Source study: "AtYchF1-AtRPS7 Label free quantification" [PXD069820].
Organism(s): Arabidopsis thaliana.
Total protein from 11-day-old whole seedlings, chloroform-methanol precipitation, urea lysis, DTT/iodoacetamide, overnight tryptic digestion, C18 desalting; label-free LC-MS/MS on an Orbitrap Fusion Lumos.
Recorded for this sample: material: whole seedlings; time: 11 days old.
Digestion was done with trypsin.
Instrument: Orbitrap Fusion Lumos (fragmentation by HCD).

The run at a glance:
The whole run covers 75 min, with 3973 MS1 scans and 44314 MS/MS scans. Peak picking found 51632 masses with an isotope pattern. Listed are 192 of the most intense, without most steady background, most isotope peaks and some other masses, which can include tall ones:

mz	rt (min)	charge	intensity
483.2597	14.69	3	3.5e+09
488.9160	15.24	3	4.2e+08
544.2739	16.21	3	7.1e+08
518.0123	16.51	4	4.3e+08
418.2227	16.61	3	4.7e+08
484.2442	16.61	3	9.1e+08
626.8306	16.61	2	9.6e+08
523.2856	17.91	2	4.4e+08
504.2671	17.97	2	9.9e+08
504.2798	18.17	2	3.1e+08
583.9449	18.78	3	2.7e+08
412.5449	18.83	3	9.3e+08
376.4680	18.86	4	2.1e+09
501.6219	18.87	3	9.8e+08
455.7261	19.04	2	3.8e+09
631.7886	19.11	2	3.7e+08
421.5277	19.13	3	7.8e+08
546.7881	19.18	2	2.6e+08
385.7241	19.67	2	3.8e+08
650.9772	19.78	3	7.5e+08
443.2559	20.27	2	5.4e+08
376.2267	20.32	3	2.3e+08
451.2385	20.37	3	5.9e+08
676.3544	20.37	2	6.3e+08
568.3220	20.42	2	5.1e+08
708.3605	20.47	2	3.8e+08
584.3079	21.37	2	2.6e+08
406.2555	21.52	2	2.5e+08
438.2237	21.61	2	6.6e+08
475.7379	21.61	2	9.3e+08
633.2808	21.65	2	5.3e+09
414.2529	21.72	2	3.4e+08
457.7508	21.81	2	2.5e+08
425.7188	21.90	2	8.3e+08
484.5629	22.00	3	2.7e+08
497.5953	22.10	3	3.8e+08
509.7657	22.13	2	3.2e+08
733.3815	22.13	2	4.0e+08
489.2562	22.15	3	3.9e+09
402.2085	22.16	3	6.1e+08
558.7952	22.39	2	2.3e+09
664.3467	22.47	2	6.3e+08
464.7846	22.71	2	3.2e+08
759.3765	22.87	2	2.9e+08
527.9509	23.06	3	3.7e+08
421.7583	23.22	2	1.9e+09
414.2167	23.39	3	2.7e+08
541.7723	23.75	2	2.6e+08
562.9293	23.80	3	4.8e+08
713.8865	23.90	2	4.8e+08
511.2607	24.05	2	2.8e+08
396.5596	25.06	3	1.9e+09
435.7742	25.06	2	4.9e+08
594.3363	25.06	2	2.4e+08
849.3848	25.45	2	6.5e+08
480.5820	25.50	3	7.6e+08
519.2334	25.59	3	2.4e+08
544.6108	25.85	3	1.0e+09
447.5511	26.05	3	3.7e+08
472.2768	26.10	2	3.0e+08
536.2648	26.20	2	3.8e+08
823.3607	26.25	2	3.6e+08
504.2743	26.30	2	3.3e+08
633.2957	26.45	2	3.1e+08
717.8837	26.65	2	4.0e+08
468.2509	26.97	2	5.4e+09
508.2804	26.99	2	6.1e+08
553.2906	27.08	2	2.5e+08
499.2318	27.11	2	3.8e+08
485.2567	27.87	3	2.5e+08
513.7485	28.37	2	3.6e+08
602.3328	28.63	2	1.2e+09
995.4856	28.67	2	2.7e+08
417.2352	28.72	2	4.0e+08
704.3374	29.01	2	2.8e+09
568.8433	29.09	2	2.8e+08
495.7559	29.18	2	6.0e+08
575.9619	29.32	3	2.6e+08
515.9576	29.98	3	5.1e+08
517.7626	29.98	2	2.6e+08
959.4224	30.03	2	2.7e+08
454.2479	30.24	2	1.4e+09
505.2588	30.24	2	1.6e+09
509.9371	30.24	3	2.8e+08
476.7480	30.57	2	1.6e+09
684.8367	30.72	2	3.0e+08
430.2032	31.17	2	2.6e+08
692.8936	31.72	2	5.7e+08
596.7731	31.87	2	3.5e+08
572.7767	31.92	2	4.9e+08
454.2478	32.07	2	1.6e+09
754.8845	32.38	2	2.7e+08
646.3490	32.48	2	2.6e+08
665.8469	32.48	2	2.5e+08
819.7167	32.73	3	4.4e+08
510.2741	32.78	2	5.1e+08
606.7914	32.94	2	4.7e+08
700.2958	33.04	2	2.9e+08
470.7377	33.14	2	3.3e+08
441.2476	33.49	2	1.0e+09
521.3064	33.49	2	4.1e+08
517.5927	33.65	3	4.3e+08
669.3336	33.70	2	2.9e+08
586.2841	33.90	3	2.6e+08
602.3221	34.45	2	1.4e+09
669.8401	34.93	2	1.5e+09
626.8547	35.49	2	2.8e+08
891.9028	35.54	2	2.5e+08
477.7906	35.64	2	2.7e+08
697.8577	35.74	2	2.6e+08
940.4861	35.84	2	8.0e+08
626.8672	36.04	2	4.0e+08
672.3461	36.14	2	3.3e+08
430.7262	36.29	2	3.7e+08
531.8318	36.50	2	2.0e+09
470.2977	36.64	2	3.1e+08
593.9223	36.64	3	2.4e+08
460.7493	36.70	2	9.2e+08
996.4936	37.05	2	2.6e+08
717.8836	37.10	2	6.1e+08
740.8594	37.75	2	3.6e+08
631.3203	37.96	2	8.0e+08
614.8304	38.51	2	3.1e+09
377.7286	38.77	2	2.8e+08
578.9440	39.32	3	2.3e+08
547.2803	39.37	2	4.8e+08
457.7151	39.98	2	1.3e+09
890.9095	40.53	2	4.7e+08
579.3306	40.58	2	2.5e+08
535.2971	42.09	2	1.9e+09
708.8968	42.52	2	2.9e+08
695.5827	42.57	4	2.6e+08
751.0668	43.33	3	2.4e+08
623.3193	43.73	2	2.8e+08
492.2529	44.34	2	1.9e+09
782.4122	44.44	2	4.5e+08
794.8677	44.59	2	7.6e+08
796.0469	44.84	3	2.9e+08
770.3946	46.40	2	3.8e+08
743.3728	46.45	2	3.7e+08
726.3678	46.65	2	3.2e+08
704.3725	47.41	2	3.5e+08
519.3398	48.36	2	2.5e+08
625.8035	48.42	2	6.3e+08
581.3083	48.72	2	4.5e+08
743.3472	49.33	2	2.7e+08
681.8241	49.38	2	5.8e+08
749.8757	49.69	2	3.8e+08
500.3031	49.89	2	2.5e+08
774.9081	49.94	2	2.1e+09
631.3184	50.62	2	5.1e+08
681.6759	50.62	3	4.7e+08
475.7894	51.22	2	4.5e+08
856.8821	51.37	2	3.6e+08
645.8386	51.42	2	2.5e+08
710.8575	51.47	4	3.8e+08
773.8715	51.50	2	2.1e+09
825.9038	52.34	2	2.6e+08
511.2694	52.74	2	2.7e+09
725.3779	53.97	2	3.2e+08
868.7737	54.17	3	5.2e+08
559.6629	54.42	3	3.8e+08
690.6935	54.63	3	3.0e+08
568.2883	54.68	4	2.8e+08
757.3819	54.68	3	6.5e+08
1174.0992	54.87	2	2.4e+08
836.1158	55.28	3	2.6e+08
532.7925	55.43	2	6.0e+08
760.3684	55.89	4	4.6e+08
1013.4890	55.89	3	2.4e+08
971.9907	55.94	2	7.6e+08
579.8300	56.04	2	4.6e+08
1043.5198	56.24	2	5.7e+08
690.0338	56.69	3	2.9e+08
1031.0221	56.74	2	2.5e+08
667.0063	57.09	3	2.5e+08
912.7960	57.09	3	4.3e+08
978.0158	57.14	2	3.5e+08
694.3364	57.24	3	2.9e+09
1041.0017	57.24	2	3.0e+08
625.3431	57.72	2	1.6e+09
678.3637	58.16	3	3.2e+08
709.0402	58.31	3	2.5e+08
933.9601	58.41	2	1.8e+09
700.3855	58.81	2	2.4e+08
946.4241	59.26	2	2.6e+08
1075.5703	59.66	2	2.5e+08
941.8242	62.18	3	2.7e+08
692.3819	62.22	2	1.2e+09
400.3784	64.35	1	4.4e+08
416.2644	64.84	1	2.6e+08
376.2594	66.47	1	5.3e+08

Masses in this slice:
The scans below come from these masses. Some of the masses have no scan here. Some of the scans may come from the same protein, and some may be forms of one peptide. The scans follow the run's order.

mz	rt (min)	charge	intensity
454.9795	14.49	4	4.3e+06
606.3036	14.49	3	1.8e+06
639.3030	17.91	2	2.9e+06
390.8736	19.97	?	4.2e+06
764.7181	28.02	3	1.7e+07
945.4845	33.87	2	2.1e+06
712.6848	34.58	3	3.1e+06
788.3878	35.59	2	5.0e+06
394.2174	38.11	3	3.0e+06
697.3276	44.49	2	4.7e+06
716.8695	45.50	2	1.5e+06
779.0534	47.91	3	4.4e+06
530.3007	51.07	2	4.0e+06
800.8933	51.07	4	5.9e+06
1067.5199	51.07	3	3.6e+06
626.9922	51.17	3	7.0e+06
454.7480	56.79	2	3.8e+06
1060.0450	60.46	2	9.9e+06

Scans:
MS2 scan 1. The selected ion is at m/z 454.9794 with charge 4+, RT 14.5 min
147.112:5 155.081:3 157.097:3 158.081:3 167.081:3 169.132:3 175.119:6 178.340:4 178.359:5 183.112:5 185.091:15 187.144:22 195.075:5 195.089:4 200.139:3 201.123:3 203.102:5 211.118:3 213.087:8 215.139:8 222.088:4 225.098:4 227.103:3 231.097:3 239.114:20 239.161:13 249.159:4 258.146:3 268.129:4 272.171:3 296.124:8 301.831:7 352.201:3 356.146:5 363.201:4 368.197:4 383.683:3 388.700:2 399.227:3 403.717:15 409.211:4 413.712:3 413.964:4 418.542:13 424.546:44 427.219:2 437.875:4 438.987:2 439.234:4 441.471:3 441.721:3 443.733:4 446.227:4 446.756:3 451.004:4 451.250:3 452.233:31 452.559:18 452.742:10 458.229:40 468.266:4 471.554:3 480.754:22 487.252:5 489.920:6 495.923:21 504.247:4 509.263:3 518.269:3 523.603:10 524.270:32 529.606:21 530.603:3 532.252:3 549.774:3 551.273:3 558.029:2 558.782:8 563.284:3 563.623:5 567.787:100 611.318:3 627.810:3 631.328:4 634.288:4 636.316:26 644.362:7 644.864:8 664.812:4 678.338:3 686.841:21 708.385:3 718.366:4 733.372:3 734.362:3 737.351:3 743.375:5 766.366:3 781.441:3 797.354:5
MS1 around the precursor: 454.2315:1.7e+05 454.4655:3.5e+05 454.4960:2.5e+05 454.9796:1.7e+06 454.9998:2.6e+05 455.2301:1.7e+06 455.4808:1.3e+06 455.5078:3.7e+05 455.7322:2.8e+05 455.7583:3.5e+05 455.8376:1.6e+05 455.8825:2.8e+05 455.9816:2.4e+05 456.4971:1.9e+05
Ranked matches:
- ETTLTHSSGPASYGRPR 99%
Fragment ions: 155.081 [int GP]; 175.119 [y1+]; 187.144 [int TL-CO]; 203.102 [a2+]; 211.118 [int TH-CO]; 213.087 [b2-H2O+]; 215.139 [int TL]; 225.098 [int HS]; 231.097 [b2+]; 239.114 [int TH]; 272.171 [y2+]; 301.831 [y8+++]; 352.201 [int LTH]; 368.197 [y6++]; 403.717 [y7++]; 424.546 [y12+++]; 427.219 [b4-H2O+]; 443.733 [y8-NH3++]; 458.229 [y13+++]; 468.266 [y4-NH3+]; 480.754 [y9++]; 495.923 [y14+++]; 524.270 [y10++]; 529.606 [y15+++]; 558.782 [y11-H2O++]; 563.284 [y16+++]; 563.623 [y16+++ isotope]; 567.787 [y11++]; 631.328 [y5-NH3+]; 636.316 [y12++]; 686.841 [y13++]; 718.366 [y6-NH3+]; 743.375 [y14++]

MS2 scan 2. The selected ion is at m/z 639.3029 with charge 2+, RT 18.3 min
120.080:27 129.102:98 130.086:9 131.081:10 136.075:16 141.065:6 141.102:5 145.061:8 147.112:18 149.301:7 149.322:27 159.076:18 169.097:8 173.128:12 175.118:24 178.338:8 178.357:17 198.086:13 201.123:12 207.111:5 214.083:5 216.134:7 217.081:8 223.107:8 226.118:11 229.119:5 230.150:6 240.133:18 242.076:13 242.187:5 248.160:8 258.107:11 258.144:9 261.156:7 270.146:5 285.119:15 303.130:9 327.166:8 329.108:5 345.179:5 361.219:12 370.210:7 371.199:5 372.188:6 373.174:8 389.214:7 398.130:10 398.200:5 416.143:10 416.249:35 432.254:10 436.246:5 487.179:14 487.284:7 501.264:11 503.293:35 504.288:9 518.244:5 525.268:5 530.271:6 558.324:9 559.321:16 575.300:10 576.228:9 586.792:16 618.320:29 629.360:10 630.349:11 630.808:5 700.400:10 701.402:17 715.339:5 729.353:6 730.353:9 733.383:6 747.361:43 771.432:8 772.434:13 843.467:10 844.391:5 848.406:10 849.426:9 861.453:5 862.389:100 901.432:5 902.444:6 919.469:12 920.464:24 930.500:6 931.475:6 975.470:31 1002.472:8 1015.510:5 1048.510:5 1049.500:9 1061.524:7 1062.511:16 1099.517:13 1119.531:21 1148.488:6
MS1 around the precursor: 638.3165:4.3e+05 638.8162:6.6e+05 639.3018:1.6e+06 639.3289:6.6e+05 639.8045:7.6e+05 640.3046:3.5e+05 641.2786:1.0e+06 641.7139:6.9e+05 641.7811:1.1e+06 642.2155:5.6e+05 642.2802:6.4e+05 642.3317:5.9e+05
Ranked matches:
- ASGSLDEDAASVR 99%
Fragment ions: 131.081 [a2+]; 141.065 [b2-H2O+]; 159.076 [b2+]; 175.118 [y1+]; 198.086 [b3-H2O+]; 240.133 [int GSL-H2O]; 258.107 [int DAA]; 258.144 [int GSL]; 285.119 [b4-H2O+]; 303.130 [b4+]; 345.179 [int SGSL]; 361.219 [y3+]; 373.174 [int GSLD]; 398.200 [b5-H2O+]; 432.254 [y4+]; 503.293 [y5+]; 618.320 [y6+]; 729.353 [y7-H2O+]; 747.361 [y7+]; 862.389 [y8+]; 975.470 [y9+]; 1062.511 [y10+]; 1119.531 [y11+]

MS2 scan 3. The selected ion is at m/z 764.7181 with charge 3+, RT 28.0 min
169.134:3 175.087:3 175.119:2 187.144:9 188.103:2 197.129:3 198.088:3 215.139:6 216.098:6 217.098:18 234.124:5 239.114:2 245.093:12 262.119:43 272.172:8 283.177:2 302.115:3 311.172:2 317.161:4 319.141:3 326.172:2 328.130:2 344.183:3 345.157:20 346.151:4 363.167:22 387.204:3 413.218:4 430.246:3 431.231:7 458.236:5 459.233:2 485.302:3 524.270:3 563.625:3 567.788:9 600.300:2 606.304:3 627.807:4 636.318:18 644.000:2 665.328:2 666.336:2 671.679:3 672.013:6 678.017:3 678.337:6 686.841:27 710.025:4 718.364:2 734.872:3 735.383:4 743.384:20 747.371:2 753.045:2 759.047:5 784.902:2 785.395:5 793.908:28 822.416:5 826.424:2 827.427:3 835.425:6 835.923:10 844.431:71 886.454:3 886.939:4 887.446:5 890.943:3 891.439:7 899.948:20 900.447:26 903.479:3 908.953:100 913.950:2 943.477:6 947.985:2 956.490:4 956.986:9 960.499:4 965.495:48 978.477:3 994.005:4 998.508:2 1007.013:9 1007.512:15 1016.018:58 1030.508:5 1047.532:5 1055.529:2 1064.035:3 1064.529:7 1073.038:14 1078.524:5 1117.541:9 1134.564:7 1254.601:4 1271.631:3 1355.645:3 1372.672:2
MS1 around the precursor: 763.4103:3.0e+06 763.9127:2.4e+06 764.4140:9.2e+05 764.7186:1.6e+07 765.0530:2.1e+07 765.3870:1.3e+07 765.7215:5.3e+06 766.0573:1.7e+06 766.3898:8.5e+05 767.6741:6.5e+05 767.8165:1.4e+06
Against scan 1, this peptide measures about 475.24 Da heavier. The peaks in common include scan 1's y1+, y2+, y10++, y11++, y12++, y13++ and y14++.
Ranked matches:
- FNTLETTLTHSSGPASYGRPR 99%
Fragment ions: 175.119 [y1+]; 187.144 [int TL-CO]; 188.103 [int NT-CO]; 197.129 [int TL-H2O]; 198.088 [int NT-H2O]; 215.139 [int TL]; 216.098 [int NT]; 234.124 [a2+]; 239.114 [int TH]; 245.093 [b2-NH3+]; 262.119 [b2+]; 272.172 [y2+]; 326.172 [int TLE-H2O]; 344.183 [int TLE]; 345.157 [b3-H2O+]; 363.167 [b3+]; 458.236 [b4-H2O+]; 524.270 [y10++]; 567.788 [y11++]; 627.807 [y12-NH3++]; 636.318 [y12++]; 644.000 [y18+++]; 686.841 [y13++]; 718.364 [y6-NH3+]; 734.872 [y14-NH3++]; 743.384 [y14++]; 759.047 [parent-NH3+++]; 784.902 [y15-H2O++]; 785.395 [y15-NH3++]; 793.908 [y15++]; 835.425 [y16-H2O++]; 835.923 [y16-NH3++]; 844.431 [y16++]; 886.454 [y8-NH3+]; 899.948 [y17-H2O++]; 900.447 [y17-NH3++]; 903.479 [y8+]; 908.953 [y17++]; 943.477 [y9-NH3+]; 956.490 [y18-H2O++]; 956.986 [y18-NH3++]; 960.499 [y9+]; 965.495 [y18++]; 1007.013 [y19-H2O++]; 1007.512 [y19-NH3++]; 1016.018 [y19++]; 1030.508 [y10-NH3+]; 1047.532 [y10+]; 1064.035 [y20-H2O++]; 1064.529 [y20-NH3++]; 1073.038 [y20++]; 1117.541 [y11-NH3+]; 1134.564 [y11+]; 1254.601 [y12-NH3+]; 1271.631 [y12+]; 1355.645 [y13-NH3+]; 1372.672 [y13+]

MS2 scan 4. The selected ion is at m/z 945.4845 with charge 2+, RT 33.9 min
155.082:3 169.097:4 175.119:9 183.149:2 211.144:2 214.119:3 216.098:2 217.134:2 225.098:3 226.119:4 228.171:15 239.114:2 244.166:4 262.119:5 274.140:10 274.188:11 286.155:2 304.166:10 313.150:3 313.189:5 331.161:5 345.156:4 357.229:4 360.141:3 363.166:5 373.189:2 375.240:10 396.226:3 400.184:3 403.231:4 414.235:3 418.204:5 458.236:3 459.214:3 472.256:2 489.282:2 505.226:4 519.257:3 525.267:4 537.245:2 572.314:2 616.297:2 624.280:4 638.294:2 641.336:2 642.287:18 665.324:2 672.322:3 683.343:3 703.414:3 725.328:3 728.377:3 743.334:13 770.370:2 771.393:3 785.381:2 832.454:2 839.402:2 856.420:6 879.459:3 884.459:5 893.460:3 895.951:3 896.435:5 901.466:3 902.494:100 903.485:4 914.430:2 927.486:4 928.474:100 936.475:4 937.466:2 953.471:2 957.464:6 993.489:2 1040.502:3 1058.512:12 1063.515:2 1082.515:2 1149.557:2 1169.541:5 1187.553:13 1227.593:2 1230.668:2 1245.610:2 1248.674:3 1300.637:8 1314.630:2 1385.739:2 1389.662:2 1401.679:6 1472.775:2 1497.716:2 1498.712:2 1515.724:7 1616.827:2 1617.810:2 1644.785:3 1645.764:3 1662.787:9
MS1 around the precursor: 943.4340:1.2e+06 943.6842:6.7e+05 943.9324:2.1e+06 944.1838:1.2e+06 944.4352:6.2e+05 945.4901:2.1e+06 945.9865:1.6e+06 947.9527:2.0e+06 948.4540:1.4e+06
Ranked matches:
- VKFNTLETTLTHSSGPAS 99%
Fragment ions: 211.144 [b2-NH3+]; 226.119 [int GPA]; 228.171 [b2+]; 274.140 [y3+]; 313.150 [y4-H2O+]; 331.161 [y4+]; 345.156 [int FNT-H2O]; 357.229 [b3-H2O+]; 363.166 [int FNT]; 375.240 [b3+]; 400.184 [y5-H2O+]; 472.256 [b4-NH3+]; 489.282 [b4+]; 505.226 [y6+]; 572.314 [b5-H2O+]; 624.280 [y7-H2O+]; 642.287 [y7+]; 703.414 [b6+]; 725.328 [y8-H2O+]; 728.377 [b13-NH3++]; 743.334 [y8+]; 832.454 [b7+]; 856.420 [y9+]; 895.951 [y17++]; 936.475 [parent-H2O++]; 957.464 [y10+]; 1040.502 [y11-H2O+]; 1058.512 [y11+]; 1169.541 [y12-H2O+]; 1187.553 [y12+]; 1230.668 [b11-H2O+]; 1248.674 [b11+]; 1300.637 [y13+]; 1385.739 [b12+]; 1401.679 [y14+]; 1472.775 [b13+]; 1497.716 [y15-H2O+]; 1498.712 [y15-NH3+]; 1515.724 [y15+]; 1616.827 [b15+]; 1644.785 [y16-H2O+]; 1645.764 [y16-NH3+]; 1662.787 [y16+]

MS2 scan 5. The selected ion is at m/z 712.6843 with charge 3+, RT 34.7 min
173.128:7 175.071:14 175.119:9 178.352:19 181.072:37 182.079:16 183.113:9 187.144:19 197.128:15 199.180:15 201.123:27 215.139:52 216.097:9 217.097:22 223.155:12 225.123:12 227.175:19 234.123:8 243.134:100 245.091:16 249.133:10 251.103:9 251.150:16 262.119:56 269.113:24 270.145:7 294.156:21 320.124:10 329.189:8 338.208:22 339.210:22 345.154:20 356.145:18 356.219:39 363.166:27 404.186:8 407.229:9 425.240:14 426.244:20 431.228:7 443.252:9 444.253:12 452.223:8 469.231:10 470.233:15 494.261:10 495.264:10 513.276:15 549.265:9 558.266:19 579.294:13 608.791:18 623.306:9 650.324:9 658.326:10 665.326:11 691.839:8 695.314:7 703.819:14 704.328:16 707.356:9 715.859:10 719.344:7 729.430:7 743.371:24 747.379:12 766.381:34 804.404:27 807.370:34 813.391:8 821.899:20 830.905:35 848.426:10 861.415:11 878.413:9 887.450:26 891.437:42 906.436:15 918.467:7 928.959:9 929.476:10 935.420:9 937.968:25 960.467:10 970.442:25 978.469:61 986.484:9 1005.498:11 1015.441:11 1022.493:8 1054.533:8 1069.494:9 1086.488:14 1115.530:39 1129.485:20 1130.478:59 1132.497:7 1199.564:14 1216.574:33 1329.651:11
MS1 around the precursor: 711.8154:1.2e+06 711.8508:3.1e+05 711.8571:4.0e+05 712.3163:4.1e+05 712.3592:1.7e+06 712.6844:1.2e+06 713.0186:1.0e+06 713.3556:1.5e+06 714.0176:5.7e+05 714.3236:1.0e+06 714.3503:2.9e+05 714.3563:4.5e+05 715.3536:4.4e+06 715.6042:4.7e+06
Compared with scan 3, this peptide measures about 156.10 Da lighter. Recurring here: scan 3's b2+ and b3+. Shifted by that mass: that scan's y8+ to 747.379 (y7+ here), y9+ to 804.404 (y8+ here), y10+ to 891.437 (y9+ here), y11+ to 978.469 (y10+ here), y12+ to 1115.530 (y11+ here).
Ranked matches:
- FNTLETTLTHSSGPASYGRP 99%
Fragment ions: 234.123 [a2+]; 245.091 [b2-NH3+]; 262.119 [b2+]; 329.189 [y3+]; 345.154 [b3-H2O+]; 363.166 [b3+]; 549.265 [y11-H2O++]; 558.266 [y11++]; 579.294 [y5+]; 608.791 [y12++]; 623.306 [b11++]; 650.324 [y6+]; 665.326 [y13++]; 715.859 [y14++]; 747.379 [y7+]; 766.381 [y15++]; 804.404 [y8+]; 821.899 [y16-H2O++]; 830.905 [y16++]; 887.450 [y17++]; 891.437 [y9+]; 928.959 [y18-H2O++]; 937.968 [y18++]; 960.467 [y10-H2O+]; 978.469 [y10+]; 986.484 [y19-NH3++]; 1115.530 [y11+]; 1199.564 [y12-NH3+]; 1216.574 [y12+]; 1329.651 [y13+]

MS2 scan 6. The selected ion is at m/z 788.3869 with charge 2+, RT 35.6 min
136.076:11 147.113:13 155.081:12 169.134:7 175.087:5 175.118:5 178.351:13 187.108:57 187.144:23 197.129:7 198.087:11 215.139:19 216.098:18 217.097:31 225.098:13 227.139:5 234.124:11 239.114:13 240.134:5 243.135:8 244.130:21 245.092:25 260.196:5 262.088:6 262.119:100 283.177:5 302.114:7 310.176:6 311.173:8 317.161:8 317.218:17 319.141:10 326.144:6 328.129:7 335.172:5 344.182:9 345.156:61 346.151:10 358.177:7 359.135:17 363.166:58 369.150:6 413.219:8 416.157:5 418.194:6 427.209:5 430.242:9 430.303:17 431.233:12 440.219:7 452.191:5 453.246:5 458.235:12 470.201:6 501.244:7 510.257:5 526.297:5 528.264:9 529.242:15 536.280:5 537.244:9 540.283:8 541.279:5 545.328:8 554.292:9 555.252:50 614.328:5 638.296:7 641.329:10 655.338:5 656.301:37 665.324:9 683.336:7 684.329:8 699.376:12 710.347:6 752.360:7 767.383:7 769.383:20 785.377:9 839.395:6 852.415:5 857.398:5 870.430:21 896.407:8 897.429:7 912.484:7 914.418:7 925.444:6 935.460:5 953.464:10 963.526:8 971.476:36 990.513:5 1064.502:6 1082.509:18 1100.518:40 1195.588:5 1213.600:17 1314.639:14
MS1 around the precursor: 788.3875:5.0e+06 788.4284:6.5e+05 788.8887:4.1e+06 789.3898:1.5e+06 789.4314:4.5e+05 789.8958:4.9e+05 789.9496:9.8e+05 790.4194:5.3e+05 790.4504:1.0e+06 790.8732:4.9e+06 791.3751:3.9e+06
Relative to scan 5, the neutral mass is about 560.27 Da lighter. The peaks in common include that scan's b2+ and b3+. Shifted by that mass: that scan's y7+ to 187.108 (y2+ here), y8+ to 244.130 (y3+ here), y10+ to 418.194 (y5+ here), y11+ to 555.252 (y6+ here), y12+ to 656.301 (y7+ here).
Ranked matches:
- FNTLETTLTHSSGPA 99%
Fragment ions: 155.081 [int GP]; 187.108 [y2+]; 187.144 [int TL-CO]; 197.129 [int TL-H2O]; 198.087 [int NT-H2O]; 215.139 [int TL]; 216.098 [int NT]; 225.098 [int HS]; 234.124 [a2+]; 239.114 [int TH]; 243.135 [int LE]; 244.130 [y3+]; 245.092 [b2-NH3+]; 262.119 [b2+]; 326.144 [int THS]; 335.172 [a3+]; 344.182 [int TLE]; 345.156 [b3-H2O+]; 363.166 [b3+]; 369.150 [int HSSG]; 418.194 [y5+]; 453.246 [int TLTH]; 458.235 [b4-H2O+]; 537.244 [y6-H2O+]; 555.252 [y6+]; 638.296 [y7-H2O+]; 656.301 [y7+]; 769.383 [y8+]; 852.415 [y9-H2O+]; 870.430 [y9+]; 953.464 [y10-H2O+]; 971.476 [y10+]; 1082.509 [y11-H2O+]; 1100.518 [y11+]; 1195.588 [y12-H2O+]; 1213.600 [y12+]; 1314.639 [y13+]

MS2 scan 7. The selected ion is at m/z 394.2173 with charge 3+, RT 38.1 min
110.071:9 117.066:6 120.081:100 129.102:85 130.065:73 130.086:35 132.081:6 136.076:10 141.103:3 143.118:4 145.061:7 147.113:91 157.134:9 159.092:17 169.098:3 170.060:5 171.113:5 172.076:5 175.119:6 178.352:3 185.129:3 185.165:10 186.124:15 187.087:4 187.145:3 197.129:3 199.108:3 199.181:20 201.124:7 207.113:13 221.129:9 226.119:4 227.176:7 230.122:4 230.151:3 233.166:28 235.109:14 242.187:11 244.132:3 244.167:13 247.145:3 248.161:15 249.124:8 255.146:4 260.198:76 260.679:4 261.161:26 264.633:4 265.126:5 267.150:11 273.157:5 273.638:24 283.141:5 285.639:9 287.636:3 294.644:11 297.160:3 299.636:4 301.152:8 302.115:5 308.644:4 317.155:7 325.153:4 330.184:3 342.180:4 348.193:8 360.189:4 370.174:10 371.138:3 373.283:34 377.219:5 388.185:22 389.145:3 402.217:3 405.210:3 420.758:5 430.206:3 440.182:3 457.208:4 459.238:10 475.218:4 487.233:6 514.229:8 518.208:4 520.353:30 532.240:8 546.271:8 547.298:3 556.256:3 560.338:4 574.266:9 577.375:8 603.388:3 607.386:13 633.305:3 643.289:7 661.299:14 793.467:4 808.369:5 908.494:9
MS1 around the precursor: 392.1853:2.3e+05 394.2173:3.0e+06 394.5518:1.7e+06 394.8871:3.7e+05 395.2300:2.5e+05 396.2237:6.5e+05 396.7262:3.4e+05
Ranked matches:
- SGKDWSFILK 99%
Fragment ions: 117.066 [a2+]; 120.081 [imm F]; 129.102 [y1-H2O+]; 130.086 [y1-NH3+]; 145.061 [b2+]; 147.113 [y1+]; 159.092 [imm W]; 186.124 [int GK]; 187.145 [y3++]; 199.181 [int IL-CO]; 207.113 [int SF-CO]; 227.176 [int IL]; 233.166 [int FI-CO]; 235.109 [int SF]; 242.187 [y2-H2O+]; 244.132 [int KD]; 255.146 [b3-H2O+]; 260.198 [y2+]; 260.679 [y4++]; 261.161 [int FI]; 273.157 [b3+]; 287.636 [b5++]; 301.152 [int GKD]; 302.115 [int DW]; 330.184 [int SFI-H2O]; 348.193 [int SFI]; 360.189 [a4+]; 370.174 [b4-H2O+]; 371.138 [int DWS-H2O]; 373.283 [y3+]; 388.185 [b4+]; 389.145 [int DWS]; 487.233 [int GKDW]; 520.353 [y4+]; 546.271 [a5+]; 556.256 [b5-H2O+]; 574.266 [b5+]; 607.386 [y5+]; 633.305 [a6+]; 643.289 [b6-H2O+]; 661.299 [b6+]; 793.467 [y6+]; 808.369 [b7+]; 908.494 [y7+]

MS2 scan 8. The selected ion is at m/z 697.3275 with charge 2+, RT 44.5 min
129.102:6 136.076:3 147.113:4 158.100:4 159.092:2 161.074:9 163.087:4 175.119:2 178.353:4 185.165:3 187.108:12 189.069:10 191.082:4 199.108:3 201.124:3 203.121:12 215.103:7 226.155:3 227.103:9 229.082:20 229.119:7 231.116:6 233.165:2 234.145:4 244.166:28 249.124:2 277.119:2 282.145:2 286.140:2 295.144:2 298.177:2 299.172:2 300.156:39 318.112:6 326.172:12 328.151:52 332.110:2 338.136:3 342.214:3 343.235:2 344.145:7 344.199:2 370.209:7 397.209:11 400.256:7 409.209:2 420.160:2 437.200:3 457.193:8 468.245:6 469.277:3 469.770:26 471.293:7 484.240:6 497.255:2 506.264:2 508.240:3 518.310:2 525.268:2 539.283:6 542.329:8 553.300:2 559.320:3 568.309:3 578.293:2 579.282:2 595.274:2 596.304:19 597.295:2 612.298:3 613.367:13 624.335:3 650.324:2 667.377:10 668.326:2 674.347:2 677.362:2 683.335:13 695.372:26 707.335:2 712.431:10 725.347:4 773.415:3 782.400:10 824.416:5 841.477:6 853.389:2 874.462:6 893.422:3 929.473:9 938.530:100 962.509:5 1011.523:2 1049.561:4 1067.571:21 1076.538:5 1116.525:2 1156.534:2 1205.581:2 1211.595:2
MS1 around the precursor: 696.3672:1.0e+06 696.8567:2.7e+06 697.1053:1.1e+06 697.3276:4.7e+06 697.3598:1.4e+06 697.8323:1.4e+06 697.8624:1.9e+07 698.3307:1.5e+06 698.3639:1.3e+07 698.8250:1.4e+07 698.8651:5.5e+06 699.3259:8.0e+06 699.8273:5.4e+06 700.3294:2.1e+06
Ranked matches:
- GMEFFVAQSYSK 90%
Fragment ions: 129.102 [y1-H2O+]; 136.076 [imm Y]; 147.113 [y1+]; 161.074 [a2+]; 189.069 [b2+]; 234.145 [y2+]; 318.112 [b3+]; 397.209 [y3+]; 484.240 [y4+]; 595.274 [y5-NH3+]; 612.298 [y5+]; 683.335 [y6+]; 782.400 [y7+]; 929.473 [y8+]; 1076.538 [y9+]; 1205.581 [y10+]

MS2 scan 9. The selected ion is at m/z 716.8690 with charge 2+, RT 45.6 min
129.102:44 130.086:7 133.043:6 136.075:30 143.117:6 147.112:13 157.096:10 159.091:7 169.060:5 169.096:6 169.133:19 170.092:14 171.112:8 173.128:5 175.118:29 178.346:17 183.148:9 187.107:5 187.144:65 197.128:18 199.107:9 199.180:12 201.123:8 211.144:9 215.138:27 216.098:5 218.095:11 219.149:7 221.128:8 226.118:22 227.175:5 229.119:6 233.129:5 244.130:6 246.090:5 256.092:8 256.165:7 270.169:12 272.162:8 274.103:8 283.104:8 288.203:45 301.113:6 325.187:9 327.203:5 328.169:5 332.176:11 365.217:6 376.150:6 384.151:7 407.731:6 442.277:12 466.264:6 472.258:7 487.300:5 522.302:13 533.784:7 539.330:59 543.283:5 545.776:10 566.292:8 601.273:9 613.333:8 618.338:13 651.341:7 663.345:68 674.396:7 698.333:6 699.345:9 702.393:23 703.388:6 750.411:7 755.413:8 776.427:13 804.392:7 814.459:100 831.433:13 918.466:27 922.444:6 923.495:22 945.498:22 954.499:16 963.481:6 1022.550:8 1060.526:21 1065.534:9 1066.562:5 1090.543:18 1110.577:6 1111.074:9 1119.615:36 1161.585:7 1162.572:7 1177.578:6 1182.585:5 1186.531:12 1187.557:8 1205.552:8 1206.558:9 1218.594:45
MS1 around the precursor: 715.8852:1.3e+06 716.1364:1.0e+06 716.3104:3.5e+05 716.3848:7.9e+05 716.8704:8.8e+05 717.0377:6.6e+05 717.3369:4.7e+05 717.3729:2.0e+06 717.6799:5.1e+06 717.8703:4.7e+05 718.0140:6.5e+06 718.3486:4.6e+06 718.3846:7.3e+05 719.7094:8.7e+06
Ranked matches:
- TLGTDMPVMAQIR 99%
Fragment ions: 175.118 [y1+]; 187.144 [a2+]; 197.128 [b2-H2O+]; 215.138 [b2+]; 256.092 [int GTD-H2O]; 272.162 [b3+]; 274.103 [int GTD]; 288.203 [y2+]; 328.169 [int MPV]; 407.731 [y7++]; 487.300 [y4+]; 618.338 [y5+]; 814.459 [y7+]; 945.498 [y8+]; 1060.526 [y9+]; 1218.594 [y11+]
Looks chimeric with: NMDDDEVFTFAK, 2+, precursor 716.31. Ions: 147.112 [y1+]; 246.090 [b2+]; 365.217 [y3+]; 466.264 [y4+]; 613.333 [y5+]; 1186.531 [y10+]

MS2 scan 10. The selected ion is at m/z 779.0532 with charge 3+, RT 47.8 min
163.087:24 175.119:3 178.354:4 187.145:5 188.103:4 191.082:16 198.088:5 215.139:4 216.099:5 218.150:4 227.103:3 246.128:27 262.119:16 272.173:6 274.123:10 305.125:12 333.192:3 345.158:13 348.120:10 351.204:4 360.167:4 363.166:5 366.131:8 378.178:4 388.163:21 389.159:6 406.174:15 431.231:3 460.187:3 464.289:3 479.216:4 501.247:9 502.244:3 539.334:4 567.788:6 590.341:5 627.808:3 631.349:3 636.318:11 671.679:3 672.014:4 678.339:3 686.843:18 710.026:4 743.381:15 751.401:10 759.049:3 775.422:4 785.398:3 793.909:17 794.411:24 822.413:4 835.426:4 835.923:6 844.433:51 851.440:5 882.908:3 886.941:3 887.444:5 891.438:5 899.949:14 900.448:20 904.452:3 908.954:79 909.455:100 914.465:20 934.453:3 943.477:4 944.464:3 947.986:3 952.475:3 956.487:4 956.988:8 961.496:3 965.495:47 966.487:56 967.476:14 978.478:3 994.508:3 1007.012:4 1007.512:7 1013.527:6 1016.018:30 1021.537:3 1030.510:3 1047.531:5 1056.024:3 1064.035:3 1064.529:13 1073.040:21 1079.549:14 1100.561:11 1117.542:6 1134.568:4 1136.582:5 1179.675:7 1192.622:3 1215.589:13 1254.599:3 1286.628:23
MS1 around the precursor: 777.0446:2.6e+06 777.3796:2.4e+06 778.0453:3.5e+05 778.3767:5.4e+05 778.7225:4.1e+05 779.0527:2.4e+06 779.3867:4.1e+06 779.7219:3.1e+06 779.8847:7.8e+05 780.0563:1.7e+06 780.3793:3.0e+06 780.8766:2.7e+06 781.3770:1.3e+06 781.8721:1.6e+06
Compared with scan 3, the neutral mass is about 43.01 Da heavier. The peaks in common include that scan's y13++, y14++, y15++, y16++, y17++, y18++, y19++ and y20++. Moved by the same mass: that scan's b2+ to 305.125, b3+ to 406.174.
Ranked matches:
- (+43.01)-FNTLETTLTHSSGPASYGRPR 90%
Fragment ions: 163.087 [a1+]; 175.119 [y1+]; 187.145 [int TL-CO]; 188.103 [int NT-CO]; 191.082 [b1+]; 198.088 [int NT-H2O]; 215.139 [int TL]; 216.099 [int NT]; 272.173 [y2+]; 305.125 [b2+]; 378.178 [a3+]; 388.163 [b3-H2O+]; 406.174 [b3+]; 501.247 [b4-H2O+]; 567.788 [y11++]; 627.808 [y12-NH3++]; 636.318 [y12++]; 686.843 [y13++]; 743.381 [y14++]; 785.398 [y15-NH3++]; 793.909 [y15++]; 794.411 [y15++ isotope]; 835.426 [y16-H2O++]; 835.923 [y16-NH3++]; 844.433 [y16++]; 899.949 [y17-H2O++]; 900.448 [y17-NH3++]; 908.954 [y17++]; 909.455 [y17++ isotope]; 943.477 [y9-NH3+]; 956.487 [y18-H2O++]; 956.988 [y18-NH3++]; 965.495 [y18++]; 1007.012 [y19-H2O++]; 1007.512 [y19-NH3++]; 1016.018 [y19++]; 1030.510 [y10-NH3+]; 1047.531 [y10+]; 1064.035 [y20-H2O++]; 1064.529 [b9+]; 1073.040 [y20++]; 1117.542 [y11-NH3+]; 1134.568 [y11+]; 1254.599 [y12-NH3+]

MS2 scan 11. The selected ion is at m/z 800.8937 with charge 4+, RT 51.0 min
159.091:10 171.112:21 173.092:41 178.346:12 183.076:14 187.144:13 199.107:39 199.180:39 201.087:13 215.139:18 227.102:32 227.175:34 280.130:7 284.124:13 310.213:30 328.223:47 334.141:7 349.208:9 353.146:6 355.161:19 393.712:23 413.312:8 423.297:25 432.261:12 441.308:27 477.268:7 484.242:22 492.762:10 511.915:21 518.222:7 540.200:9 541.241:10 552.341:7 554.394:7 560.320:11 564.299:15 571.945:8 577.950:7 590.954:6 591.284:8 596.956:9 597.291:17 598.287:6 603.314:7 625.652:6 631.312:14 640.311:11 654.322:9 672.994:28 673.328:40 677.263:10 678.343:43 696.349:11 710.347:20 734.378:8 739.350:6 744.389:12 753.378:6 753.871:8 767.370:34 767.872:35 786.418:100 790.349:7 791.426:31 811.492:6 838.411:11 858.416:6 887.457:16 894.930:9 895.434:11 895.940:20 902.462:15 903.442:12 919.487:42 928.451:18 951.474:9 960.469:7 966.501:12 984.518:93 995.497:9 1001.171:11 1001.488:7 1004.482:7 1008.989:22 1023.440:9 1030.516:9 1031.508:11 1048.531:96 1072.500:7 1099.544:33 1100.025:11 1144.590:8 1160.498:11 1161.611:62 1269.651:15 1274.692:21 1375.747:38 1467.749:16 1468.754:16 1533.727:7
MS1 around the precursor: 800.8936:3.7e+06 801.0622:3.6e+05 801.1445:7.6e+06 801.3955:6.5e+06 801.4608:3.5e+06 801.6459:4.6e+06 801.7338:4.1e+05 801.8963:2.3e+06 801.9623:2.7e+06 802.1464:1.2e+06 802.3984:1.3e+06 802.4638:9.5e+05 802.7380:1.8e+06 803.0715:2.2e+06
Ranked matches:
- EAPEGSFILLHGC(+57.02)AHNPTGIDPTPEQWVK 90%
Fragment ions: 159.091 [imm W]; 173.092 [a2+]; 183.076 [b2-H2O+]; 201.087 [b2+]; 280.130 [b3-H2O+]; 284.124 [int PEG]; 355.161 [int PEQ]; 393.712 [y6++]; 432.261 [y3+]; 484.242 [y8-NH3++]; 492.762 [y8++]; 518.222 [int PEGSF]; 541.241 [int PEQW]; 560.320 [y4+]; 631.312 [int PEGSFI]; 640.311 [int PEQWV]; 734.378 [y13++]; 786.418 [y6+]; 887.457 [y7+]; 966.501 [y8-H2O+]; 984.518 [y8+]; 1072.500 [y19++]; 1099.544 [y9+]; 1100.025 [b21-H2O++]; 1269.651 [y11+]; 1467.749 [y13+]; 1468.754 [y13+ isotope]
Looks chimeric with: LITLLEQINSQTTK, 2+, precursor 801.46. Ions: 227.175 [b2+]; 328.223 [b3+]; 349.208 [y3+]; 441.308 [b4+]; 477.268 [y4+]; 554.394 [b5+]; 564.299 [y5+]; 678.343 [y6+]; 791.426 [y7+]; 811.492 [b7+]; 919.487 [y8+]; 1048.531 [y9+]; 1161.611 [y10+]; 1274.692 [y11+]; 1375.747 [y12+]

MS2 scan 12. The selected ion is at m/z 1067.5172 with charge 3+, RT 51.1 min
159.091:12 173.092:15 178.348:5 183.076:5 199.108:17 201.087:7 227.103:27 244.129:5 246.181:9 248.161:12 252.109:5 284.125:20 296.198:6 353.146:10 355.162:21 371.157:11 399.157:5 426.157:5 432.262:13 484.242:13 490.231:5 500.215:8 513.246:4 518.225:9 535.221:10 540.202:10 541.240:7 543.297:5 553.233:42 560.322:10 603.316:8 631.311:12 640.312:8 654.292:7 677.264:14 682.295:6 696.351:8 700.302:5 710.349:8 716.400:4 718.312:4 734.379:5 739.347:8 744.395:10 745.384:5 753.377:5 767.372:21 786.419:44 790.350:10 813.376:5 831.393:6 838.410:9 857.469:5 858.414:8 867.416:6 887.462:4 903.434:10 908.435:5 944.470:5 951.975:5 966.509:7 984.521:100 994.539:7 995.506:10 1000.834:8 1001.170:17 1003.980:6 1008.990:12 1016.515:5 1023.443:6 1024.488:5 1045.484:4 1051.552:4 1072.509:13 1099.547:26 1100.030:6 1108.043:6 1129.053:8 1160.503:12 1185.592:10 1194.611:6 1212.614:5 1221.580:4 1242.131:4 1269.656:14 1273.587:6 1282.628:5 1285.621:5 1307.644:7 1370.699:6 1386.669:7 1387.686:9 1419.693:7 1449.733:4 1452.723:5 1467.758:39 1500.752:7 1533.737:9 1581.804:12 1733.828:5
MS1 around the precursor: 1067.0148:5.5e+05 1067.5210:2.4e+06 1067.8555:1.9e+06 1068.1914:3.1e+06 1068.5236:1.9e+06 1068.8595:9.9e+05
Same neutral mass as scan 11, at another charge and at about the same time. Shared peaks include scan 11's y6+, y7+, y8+, y9+, y11+, y13+, y13++ and y19++.
Ranked matches:
- EAPEGSFILLHGC(+57.02)AHNPTGIDPTPEQWVK 99%
Fragment ions: 159.091 [imm W]; 173.092 [a2+]; 183.076 [b2-H2O+]; 199.108 [int PT]; 201.087 [b2+]; 227.103 [int PE]; 246.181 [y2+]; 252.109 [int HN]; 284.125 [int PEG]; 355.162 [int PEQ]; 371.157 [int PEGS]; 426.157 [int HGC(+57.02)A]; 432.262 [y3+]; 484.242 [y8-NH3++]; 518.225 [int PEGSF]; 541.240 [int PEQW]; 543.297 [y4-NH3+]; 553.233 [b6-H2O+]; 560.322 [y4+]; 631.311 [int PEGSFI]; 640.312 [int PEQWV]; 700.302 [b7-H2O+]; 718.312 [b7+]; 734.379 [y13++]; 739.347 [int PTPEQW]; 786.419 [y6+]; 813.376 [b8-H2O+]; 831.393 [b8+]; 858.414 [b16-H2O++]; 867.416 [b16++]; 887.462 [y7+]; 944.470 [b9+]; 966.509 [y8-H2O+]; 984.521 [y8+]; 1000.834 [y27+++]; 1001.170 [y27+++ isotope]; 1003.980 [y18++]; 1072.509 [y19++]; 1099.547 [y9+]; 1100.030 [b21-H2O++]; 1129.053 [y20++]; 1185.592 [y21++]; 1194.611 [b11+]; 1212.614 [y10+]; 1242.131 [y22++]; 1269.656 [y11+]; 1370.699 [y12+]; 1387.686 [y25++]; 1449.733 [y13-H2O+]; 1467.758 [y13+]; 1500.752 [y27++]; 1581.804 [y14+]; 1733.828 [b16+]

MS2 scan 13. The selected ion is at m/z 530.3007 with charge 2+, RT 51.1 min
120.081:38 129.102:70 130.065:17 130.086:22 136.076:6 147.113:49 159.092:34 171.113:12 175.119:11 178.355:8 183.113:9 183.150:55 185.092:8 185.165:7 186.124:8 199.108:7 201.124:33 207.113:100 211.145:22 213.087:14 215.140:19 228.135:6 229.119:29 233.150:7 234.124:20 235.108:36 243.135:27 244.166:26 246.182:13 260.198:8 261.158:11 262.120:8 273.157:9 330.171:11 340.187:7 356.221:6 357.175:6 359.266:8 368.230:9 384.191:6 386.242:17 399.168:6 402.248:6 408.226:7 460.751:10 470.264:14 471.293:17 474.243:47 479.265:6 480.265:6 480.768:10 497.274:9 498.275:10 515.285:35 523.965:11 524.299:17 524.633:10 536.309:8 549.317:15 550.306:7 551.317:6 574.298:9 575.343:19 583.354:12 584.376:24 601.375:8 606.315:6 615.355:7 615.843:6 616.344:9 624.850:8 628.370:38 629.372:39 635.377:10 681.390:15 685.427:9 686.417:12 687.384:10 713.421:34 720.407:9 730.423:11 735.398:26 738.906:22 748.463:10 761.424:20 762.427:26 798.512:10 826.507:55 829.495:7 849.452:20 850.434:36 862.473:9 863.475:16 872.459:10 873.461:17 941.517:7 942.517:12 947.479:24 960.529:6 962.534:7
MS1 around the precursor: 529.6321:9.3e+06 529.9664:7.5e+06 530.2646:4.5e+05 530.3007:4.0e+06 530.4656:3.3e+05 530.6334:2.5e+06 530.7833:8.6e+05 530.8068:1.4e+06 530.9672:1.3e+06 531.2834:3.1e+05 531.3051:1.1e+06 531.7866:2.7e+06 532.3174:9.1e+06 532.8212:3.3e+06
Ranked matches:
- PIEGLAAFNK 90%
Fragment ions: 120.081 [imm F]; 129.102 [y1-H2O+]; 130.086 [y1-NH3+]; 147.113 [y1+]; 183.150 [a2+]; 211.145 [b2+]; 261.158 [y2+]; 340.187 [b3+]; 408.226 [y3+]; 479.265 [y4+]; 550.306 [y5+]; 720.407 [y7+]; 849.452 [y8+]; 962.534 [y9+]

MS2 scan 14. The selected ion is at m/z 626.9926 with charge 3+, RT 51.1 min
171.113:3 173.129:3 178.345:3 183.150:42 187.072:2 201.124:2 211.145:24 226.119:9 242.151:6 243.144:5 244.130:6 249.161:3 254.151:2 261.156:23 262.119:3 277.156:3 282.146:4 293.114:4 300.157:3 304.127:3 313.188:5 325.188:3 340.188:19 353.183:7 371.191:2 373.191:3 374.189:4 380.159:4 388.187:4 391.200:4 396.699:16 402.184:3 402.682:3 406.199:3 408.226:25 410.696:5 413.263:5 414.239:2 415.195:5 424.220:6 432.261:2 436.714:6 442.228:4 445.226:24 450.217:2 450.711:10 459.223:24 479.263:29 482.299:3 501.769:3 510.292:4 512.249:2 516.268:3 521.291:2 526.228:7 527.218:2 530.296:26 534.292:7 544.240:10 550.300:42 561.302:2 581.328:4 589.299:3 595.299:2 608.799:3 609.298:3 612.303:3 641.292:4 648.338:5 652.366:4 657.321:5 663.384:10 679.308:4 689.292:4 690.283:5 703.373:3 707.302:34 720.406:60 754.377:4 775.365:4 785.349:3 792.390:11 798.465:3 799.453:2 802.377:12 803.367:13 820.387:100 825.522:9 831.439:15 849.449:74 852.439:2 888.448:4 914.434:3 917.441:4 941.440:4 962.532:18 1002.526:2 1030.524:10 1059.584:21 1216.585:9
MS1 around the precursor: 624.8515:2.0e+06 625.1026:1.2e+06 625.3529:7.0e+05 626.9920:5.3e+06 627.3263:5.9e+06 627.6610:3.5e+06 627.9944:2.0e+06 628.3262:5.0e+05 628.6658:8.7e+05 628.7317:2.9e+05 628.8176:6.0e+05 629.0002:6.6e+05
Compared with scan 13, this peptide measures about 819.37 Da heavier. Shared peaks include scan 13's y2+, y3+, y4+, y5+, y7+, y8+ and y9+. Shifted by that mass: scan 13's b2+ to 1030.524 (b9+ here).
Ranked matches:
- GDNKEYLPIEGLAAFNK 99%
Fragment ions: 171.113 [int GL]; 183.150 [int LP-CO]; 187.072 [int EG]; 211.145 [int LP]; 242.151 [int GLA]; 243.144 [y2-H2O+]; 244.130 [y2-NH3+]; 249.161 [int YL-CO]; 261.156 [y2+]; 262.119 [int FN]; 277.156 [int YL]; 282.146 [int IEG-H2O]; 293.114 [int EY]; 300.157 [int IEG]; 313.188 [int GLAA]; 340.188 [int PIE]; 371.191 [int EGLA]; 388.187 [int EYL-H2O]; 391.200 [y3-NH3+]; 402.184 [b7-NH3++]; 406.199 [int EYL]; 408.226 [y3+]; 410.696 [b7++]; 415.195 [b4+]; 450.217 [b8-H2O++]; 450.711 [b8-NH3++]; 459.223 [b8++]; 479.263 [y4+]; 510.292 [int PIEGL]; 521.291 [y10-H2O++]; 526.228 [b5-H2O+]; 530.296 [y10++]; 534.292 [int KEYL]; 544.240 [b5+]; 550.300 [y5+]; 581.328 [int PIEGLA]; 608.799 [b11++]; 609.298 [b11++ isotope]; 663.384 [y6+]; 679.308 [a6+]; 689.292 [b6-H2O+]; 703.373 [y7-NH3+]; 707.302 [b6+]; 720.406 [y7+]; 792.390 [a7+]; 802.377 [b7-H2O+]; 803.367 [b7-NH3+]; 820.387 [b7+]; 831.439 [y8-H2O+]; 849.449 [y8+]; 917.441 [b8+]; 962.532 [y9+]; 1002.526 [a9+]; 1030.524 [b9+]; 1059.584 [y10+]; 1216.585 [b11+]

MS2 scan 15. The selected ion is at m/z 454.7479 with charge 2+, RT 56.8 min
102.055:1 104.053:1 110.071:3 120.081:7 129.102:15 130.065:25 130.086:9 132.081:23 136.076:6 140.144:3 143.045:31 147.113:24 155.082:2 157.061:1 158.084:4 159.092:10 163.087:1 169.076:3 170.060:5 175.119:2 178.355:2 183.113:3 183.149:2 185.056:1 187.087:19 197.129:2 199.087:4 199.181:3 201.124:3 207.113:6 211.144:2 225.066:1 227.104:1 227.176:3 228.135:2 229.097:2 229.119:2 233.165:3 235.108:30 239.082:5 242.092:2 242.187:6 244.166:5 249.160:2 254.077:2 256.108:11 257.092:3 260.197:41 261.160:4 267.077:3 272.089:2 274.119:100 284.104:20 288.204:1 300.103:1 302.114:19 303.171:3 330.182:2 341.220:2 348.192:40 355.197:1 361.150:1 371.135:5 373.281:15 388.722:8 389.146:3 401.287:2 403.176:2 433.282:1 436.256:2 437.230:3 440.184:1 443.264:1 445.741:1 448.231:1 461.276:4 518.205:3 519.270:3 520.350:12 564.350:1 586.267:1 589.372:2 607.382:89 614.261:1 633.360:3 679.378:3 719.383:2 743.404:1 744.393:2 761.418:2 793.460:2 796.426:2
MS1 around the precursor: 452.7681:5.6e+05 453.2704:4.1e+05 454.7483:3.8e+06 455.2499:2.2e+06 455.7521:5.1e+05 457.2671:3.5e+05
Against scan 7, this peptide measures about 272.15 Da lighter. Recurring here: that scan's y1+, y2+, y3+, y4+, y5+ and y6+. Moved by the same mass: that scan's b5+ to 302.114 (b2+ here), b6+ to 389.146 (b3+ here).
Ranked matches:
- DWSFILK 99%
Fragment ions: 120.081 [imm F]; 129.102 [y1-H2O+]; 130.086 [y1-NH3+]; 147.113 [y1+]; 159.092 [imm W]; 199.181 [int IL-CO]; 207.113 [int SF-CO]; 227.176 [int IL]; 233.165 [int FI-CO]; 235.108 [int SF]; 242.187 [y2-H2O+]; 260.197 [y2+]; 261.160 [int FI]; 274.119 [a2+]; 284.104 [b2-H2O+]; 302.114 [b2+]; 330.182 [int SFI-H2O]; 348.192 [int SFI]; 361.150 [a3+]; 371.135 [b3-H2O+]; 373.281 [y3+]; 388.722 [y6-NH3++]; 389.146 [b3+]; 445.741 [parent-H2O++]; 461.276 [int SFIL]; 518.205 [b4-H2O+]; 520.350 [y4+]; 589.372 [y5-H2O+]; 607.382 [y5+]; 793.460 [y6+]

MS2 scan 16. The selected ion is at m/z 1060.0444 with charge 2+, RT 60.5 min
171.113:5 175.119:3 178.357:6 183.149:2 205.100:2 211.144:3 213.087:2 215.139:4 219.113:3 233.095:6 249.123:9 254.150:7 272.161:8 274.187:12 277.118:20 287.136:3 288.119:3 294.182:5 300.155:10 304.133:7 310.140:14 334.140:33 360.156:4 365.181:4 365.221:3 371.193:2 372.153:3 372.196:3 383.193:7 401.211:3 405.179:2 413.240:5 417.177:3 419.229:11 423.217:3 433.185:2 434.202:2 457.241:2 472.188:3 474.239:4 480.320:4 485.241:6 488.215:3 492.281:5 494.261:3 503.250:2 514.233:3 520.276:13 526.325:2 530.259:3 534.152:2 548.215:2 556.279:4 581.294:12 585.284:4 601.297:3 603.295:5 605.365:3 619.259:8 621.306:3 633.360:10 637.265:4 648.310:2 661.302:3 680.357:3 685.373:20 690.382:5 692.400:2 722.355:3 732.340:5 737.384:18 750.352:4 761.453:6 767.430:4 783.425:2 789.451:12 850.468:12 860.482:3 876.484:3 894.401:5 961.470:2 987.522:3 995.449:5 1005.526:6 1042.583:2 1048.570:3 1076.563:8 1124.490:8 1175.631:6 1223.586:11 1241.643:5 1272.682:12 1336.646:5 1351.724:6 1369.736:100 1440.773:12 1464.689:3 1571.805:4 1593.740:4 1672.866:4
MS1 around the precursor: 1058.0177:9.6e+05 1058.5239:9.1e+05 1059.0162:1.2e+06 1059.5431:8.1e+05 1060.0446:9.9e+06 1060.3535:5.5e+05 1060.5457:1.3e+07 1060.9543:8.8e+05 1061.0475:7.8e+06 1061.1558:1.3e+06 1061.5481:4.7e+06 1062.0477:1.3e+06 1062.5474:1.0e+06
Ranked matches:
- FEGITMAPPDPILGVSEAFK 99%
Fragment ions: 171.113 [int GI]; 183.149 [int PI-CO]; 205.100 [int TM-CO]; 211.144 [int PI]; 213.087 [int PD]; 215.139 [int IT]; 219.113 [int AF]; 233.095 [int TM]; 249.123 [a2+]; 254.150 [int GIT-H2O]; 272.161 [int GIT]; 277.118 [b2+]; 288.119 [int SEA]; 294.182 [y2+]; 300.155 [int EGI]; 304.133 [int TMA]; 310.140 [int PPD]; 334.140 [b3+]; 365.221 [y3+]; 480.320 [int PILGV]; 494.261 [y4+]; 520.276 [int PPDPI]; 530.259 [b5-H2O+]; 581.294 [y5+]; 633.360 [int PPDPIL]; 661.302 [b6-H2O+]; 680.357 [y6+]; 685.373 [y13++]; 722.355 [a7+]; 732.340 [b7-H2O+]; 737.384 [y7+]; 750.352 [b7+]; 850.468 [y8+]; 1175.631 [y11+]; 1272.682 [y12+]; 1351.724 [y13-H2O+]; 1369.736 [y13+]; 1440.773 [y14+]; 1571.805 [y15+]; 1672.866 [y16+]

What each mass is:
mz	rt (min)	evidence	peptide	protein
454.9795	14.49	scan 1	ETTLTHSSGPASYGRPR	CRA1
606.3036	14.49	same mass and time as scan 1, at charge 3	ETTLTHSSGPASYGRPR	CRA1
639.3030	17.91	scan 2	ASGSLDEDAASVR	ASP5
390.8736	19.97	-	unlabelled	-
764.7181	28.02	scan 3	FNTLETTLTHSSGPASYGRPR	CRA1
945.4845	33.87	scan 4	VKFNTLETTLTHSSGPAS	CRA1
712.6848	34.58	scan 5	FNTLETTLTHSSGPASYGRP	CRA1
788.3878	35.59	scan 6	FNTLETTLTHSSGPA	CRA1
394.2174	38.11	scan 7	SGKDWSFILK	ASP5
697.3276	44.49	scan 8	GMEFFVAQSYSK	ASP5
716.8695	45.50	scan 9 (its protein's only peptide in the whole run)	TLGTDMPVMAQIR	ISS1 (rests on one peptide)
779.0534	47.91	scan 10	(+43.01)-FNTLETTLTHSSGPASYGRPR	CRA1
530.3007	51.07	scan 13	PIEGLAAFNK	ASP5
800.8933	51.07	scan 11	EAPEGSFILLHGC(+57.02)AHNPTGIDPTPEQWVK	ASP5
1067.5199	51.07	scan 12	EAPEGSFILLHGC(+57.02)AHNPTGIDPTPEQWVK	ASP5
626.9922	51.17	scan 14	GDNKEYLPIEGLAAFNK	ASP5
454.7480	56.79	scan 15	DWSFILK	ASP5
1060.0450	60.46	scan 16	FEGITMAPPDPILGVSEAFK	ASP5

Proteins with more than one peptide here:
- Scans 1, 3, 4, 5, 6 and 10: 5 peptides of 12S seed storage protein CRA1 (CRA1, P15455). These scans cover residues 446-468 of its 472 residues.
- Scans 2, 7, 8, 11, 12, 13, 14, 15 and 16: 8 peptides of Aspartate aminotransferase, chloroplastic (ASP5, P46248). These scans cover residues 53-72, 111-127, 219-247, 269-281, 287-298 and 387-396 of its 453 residues.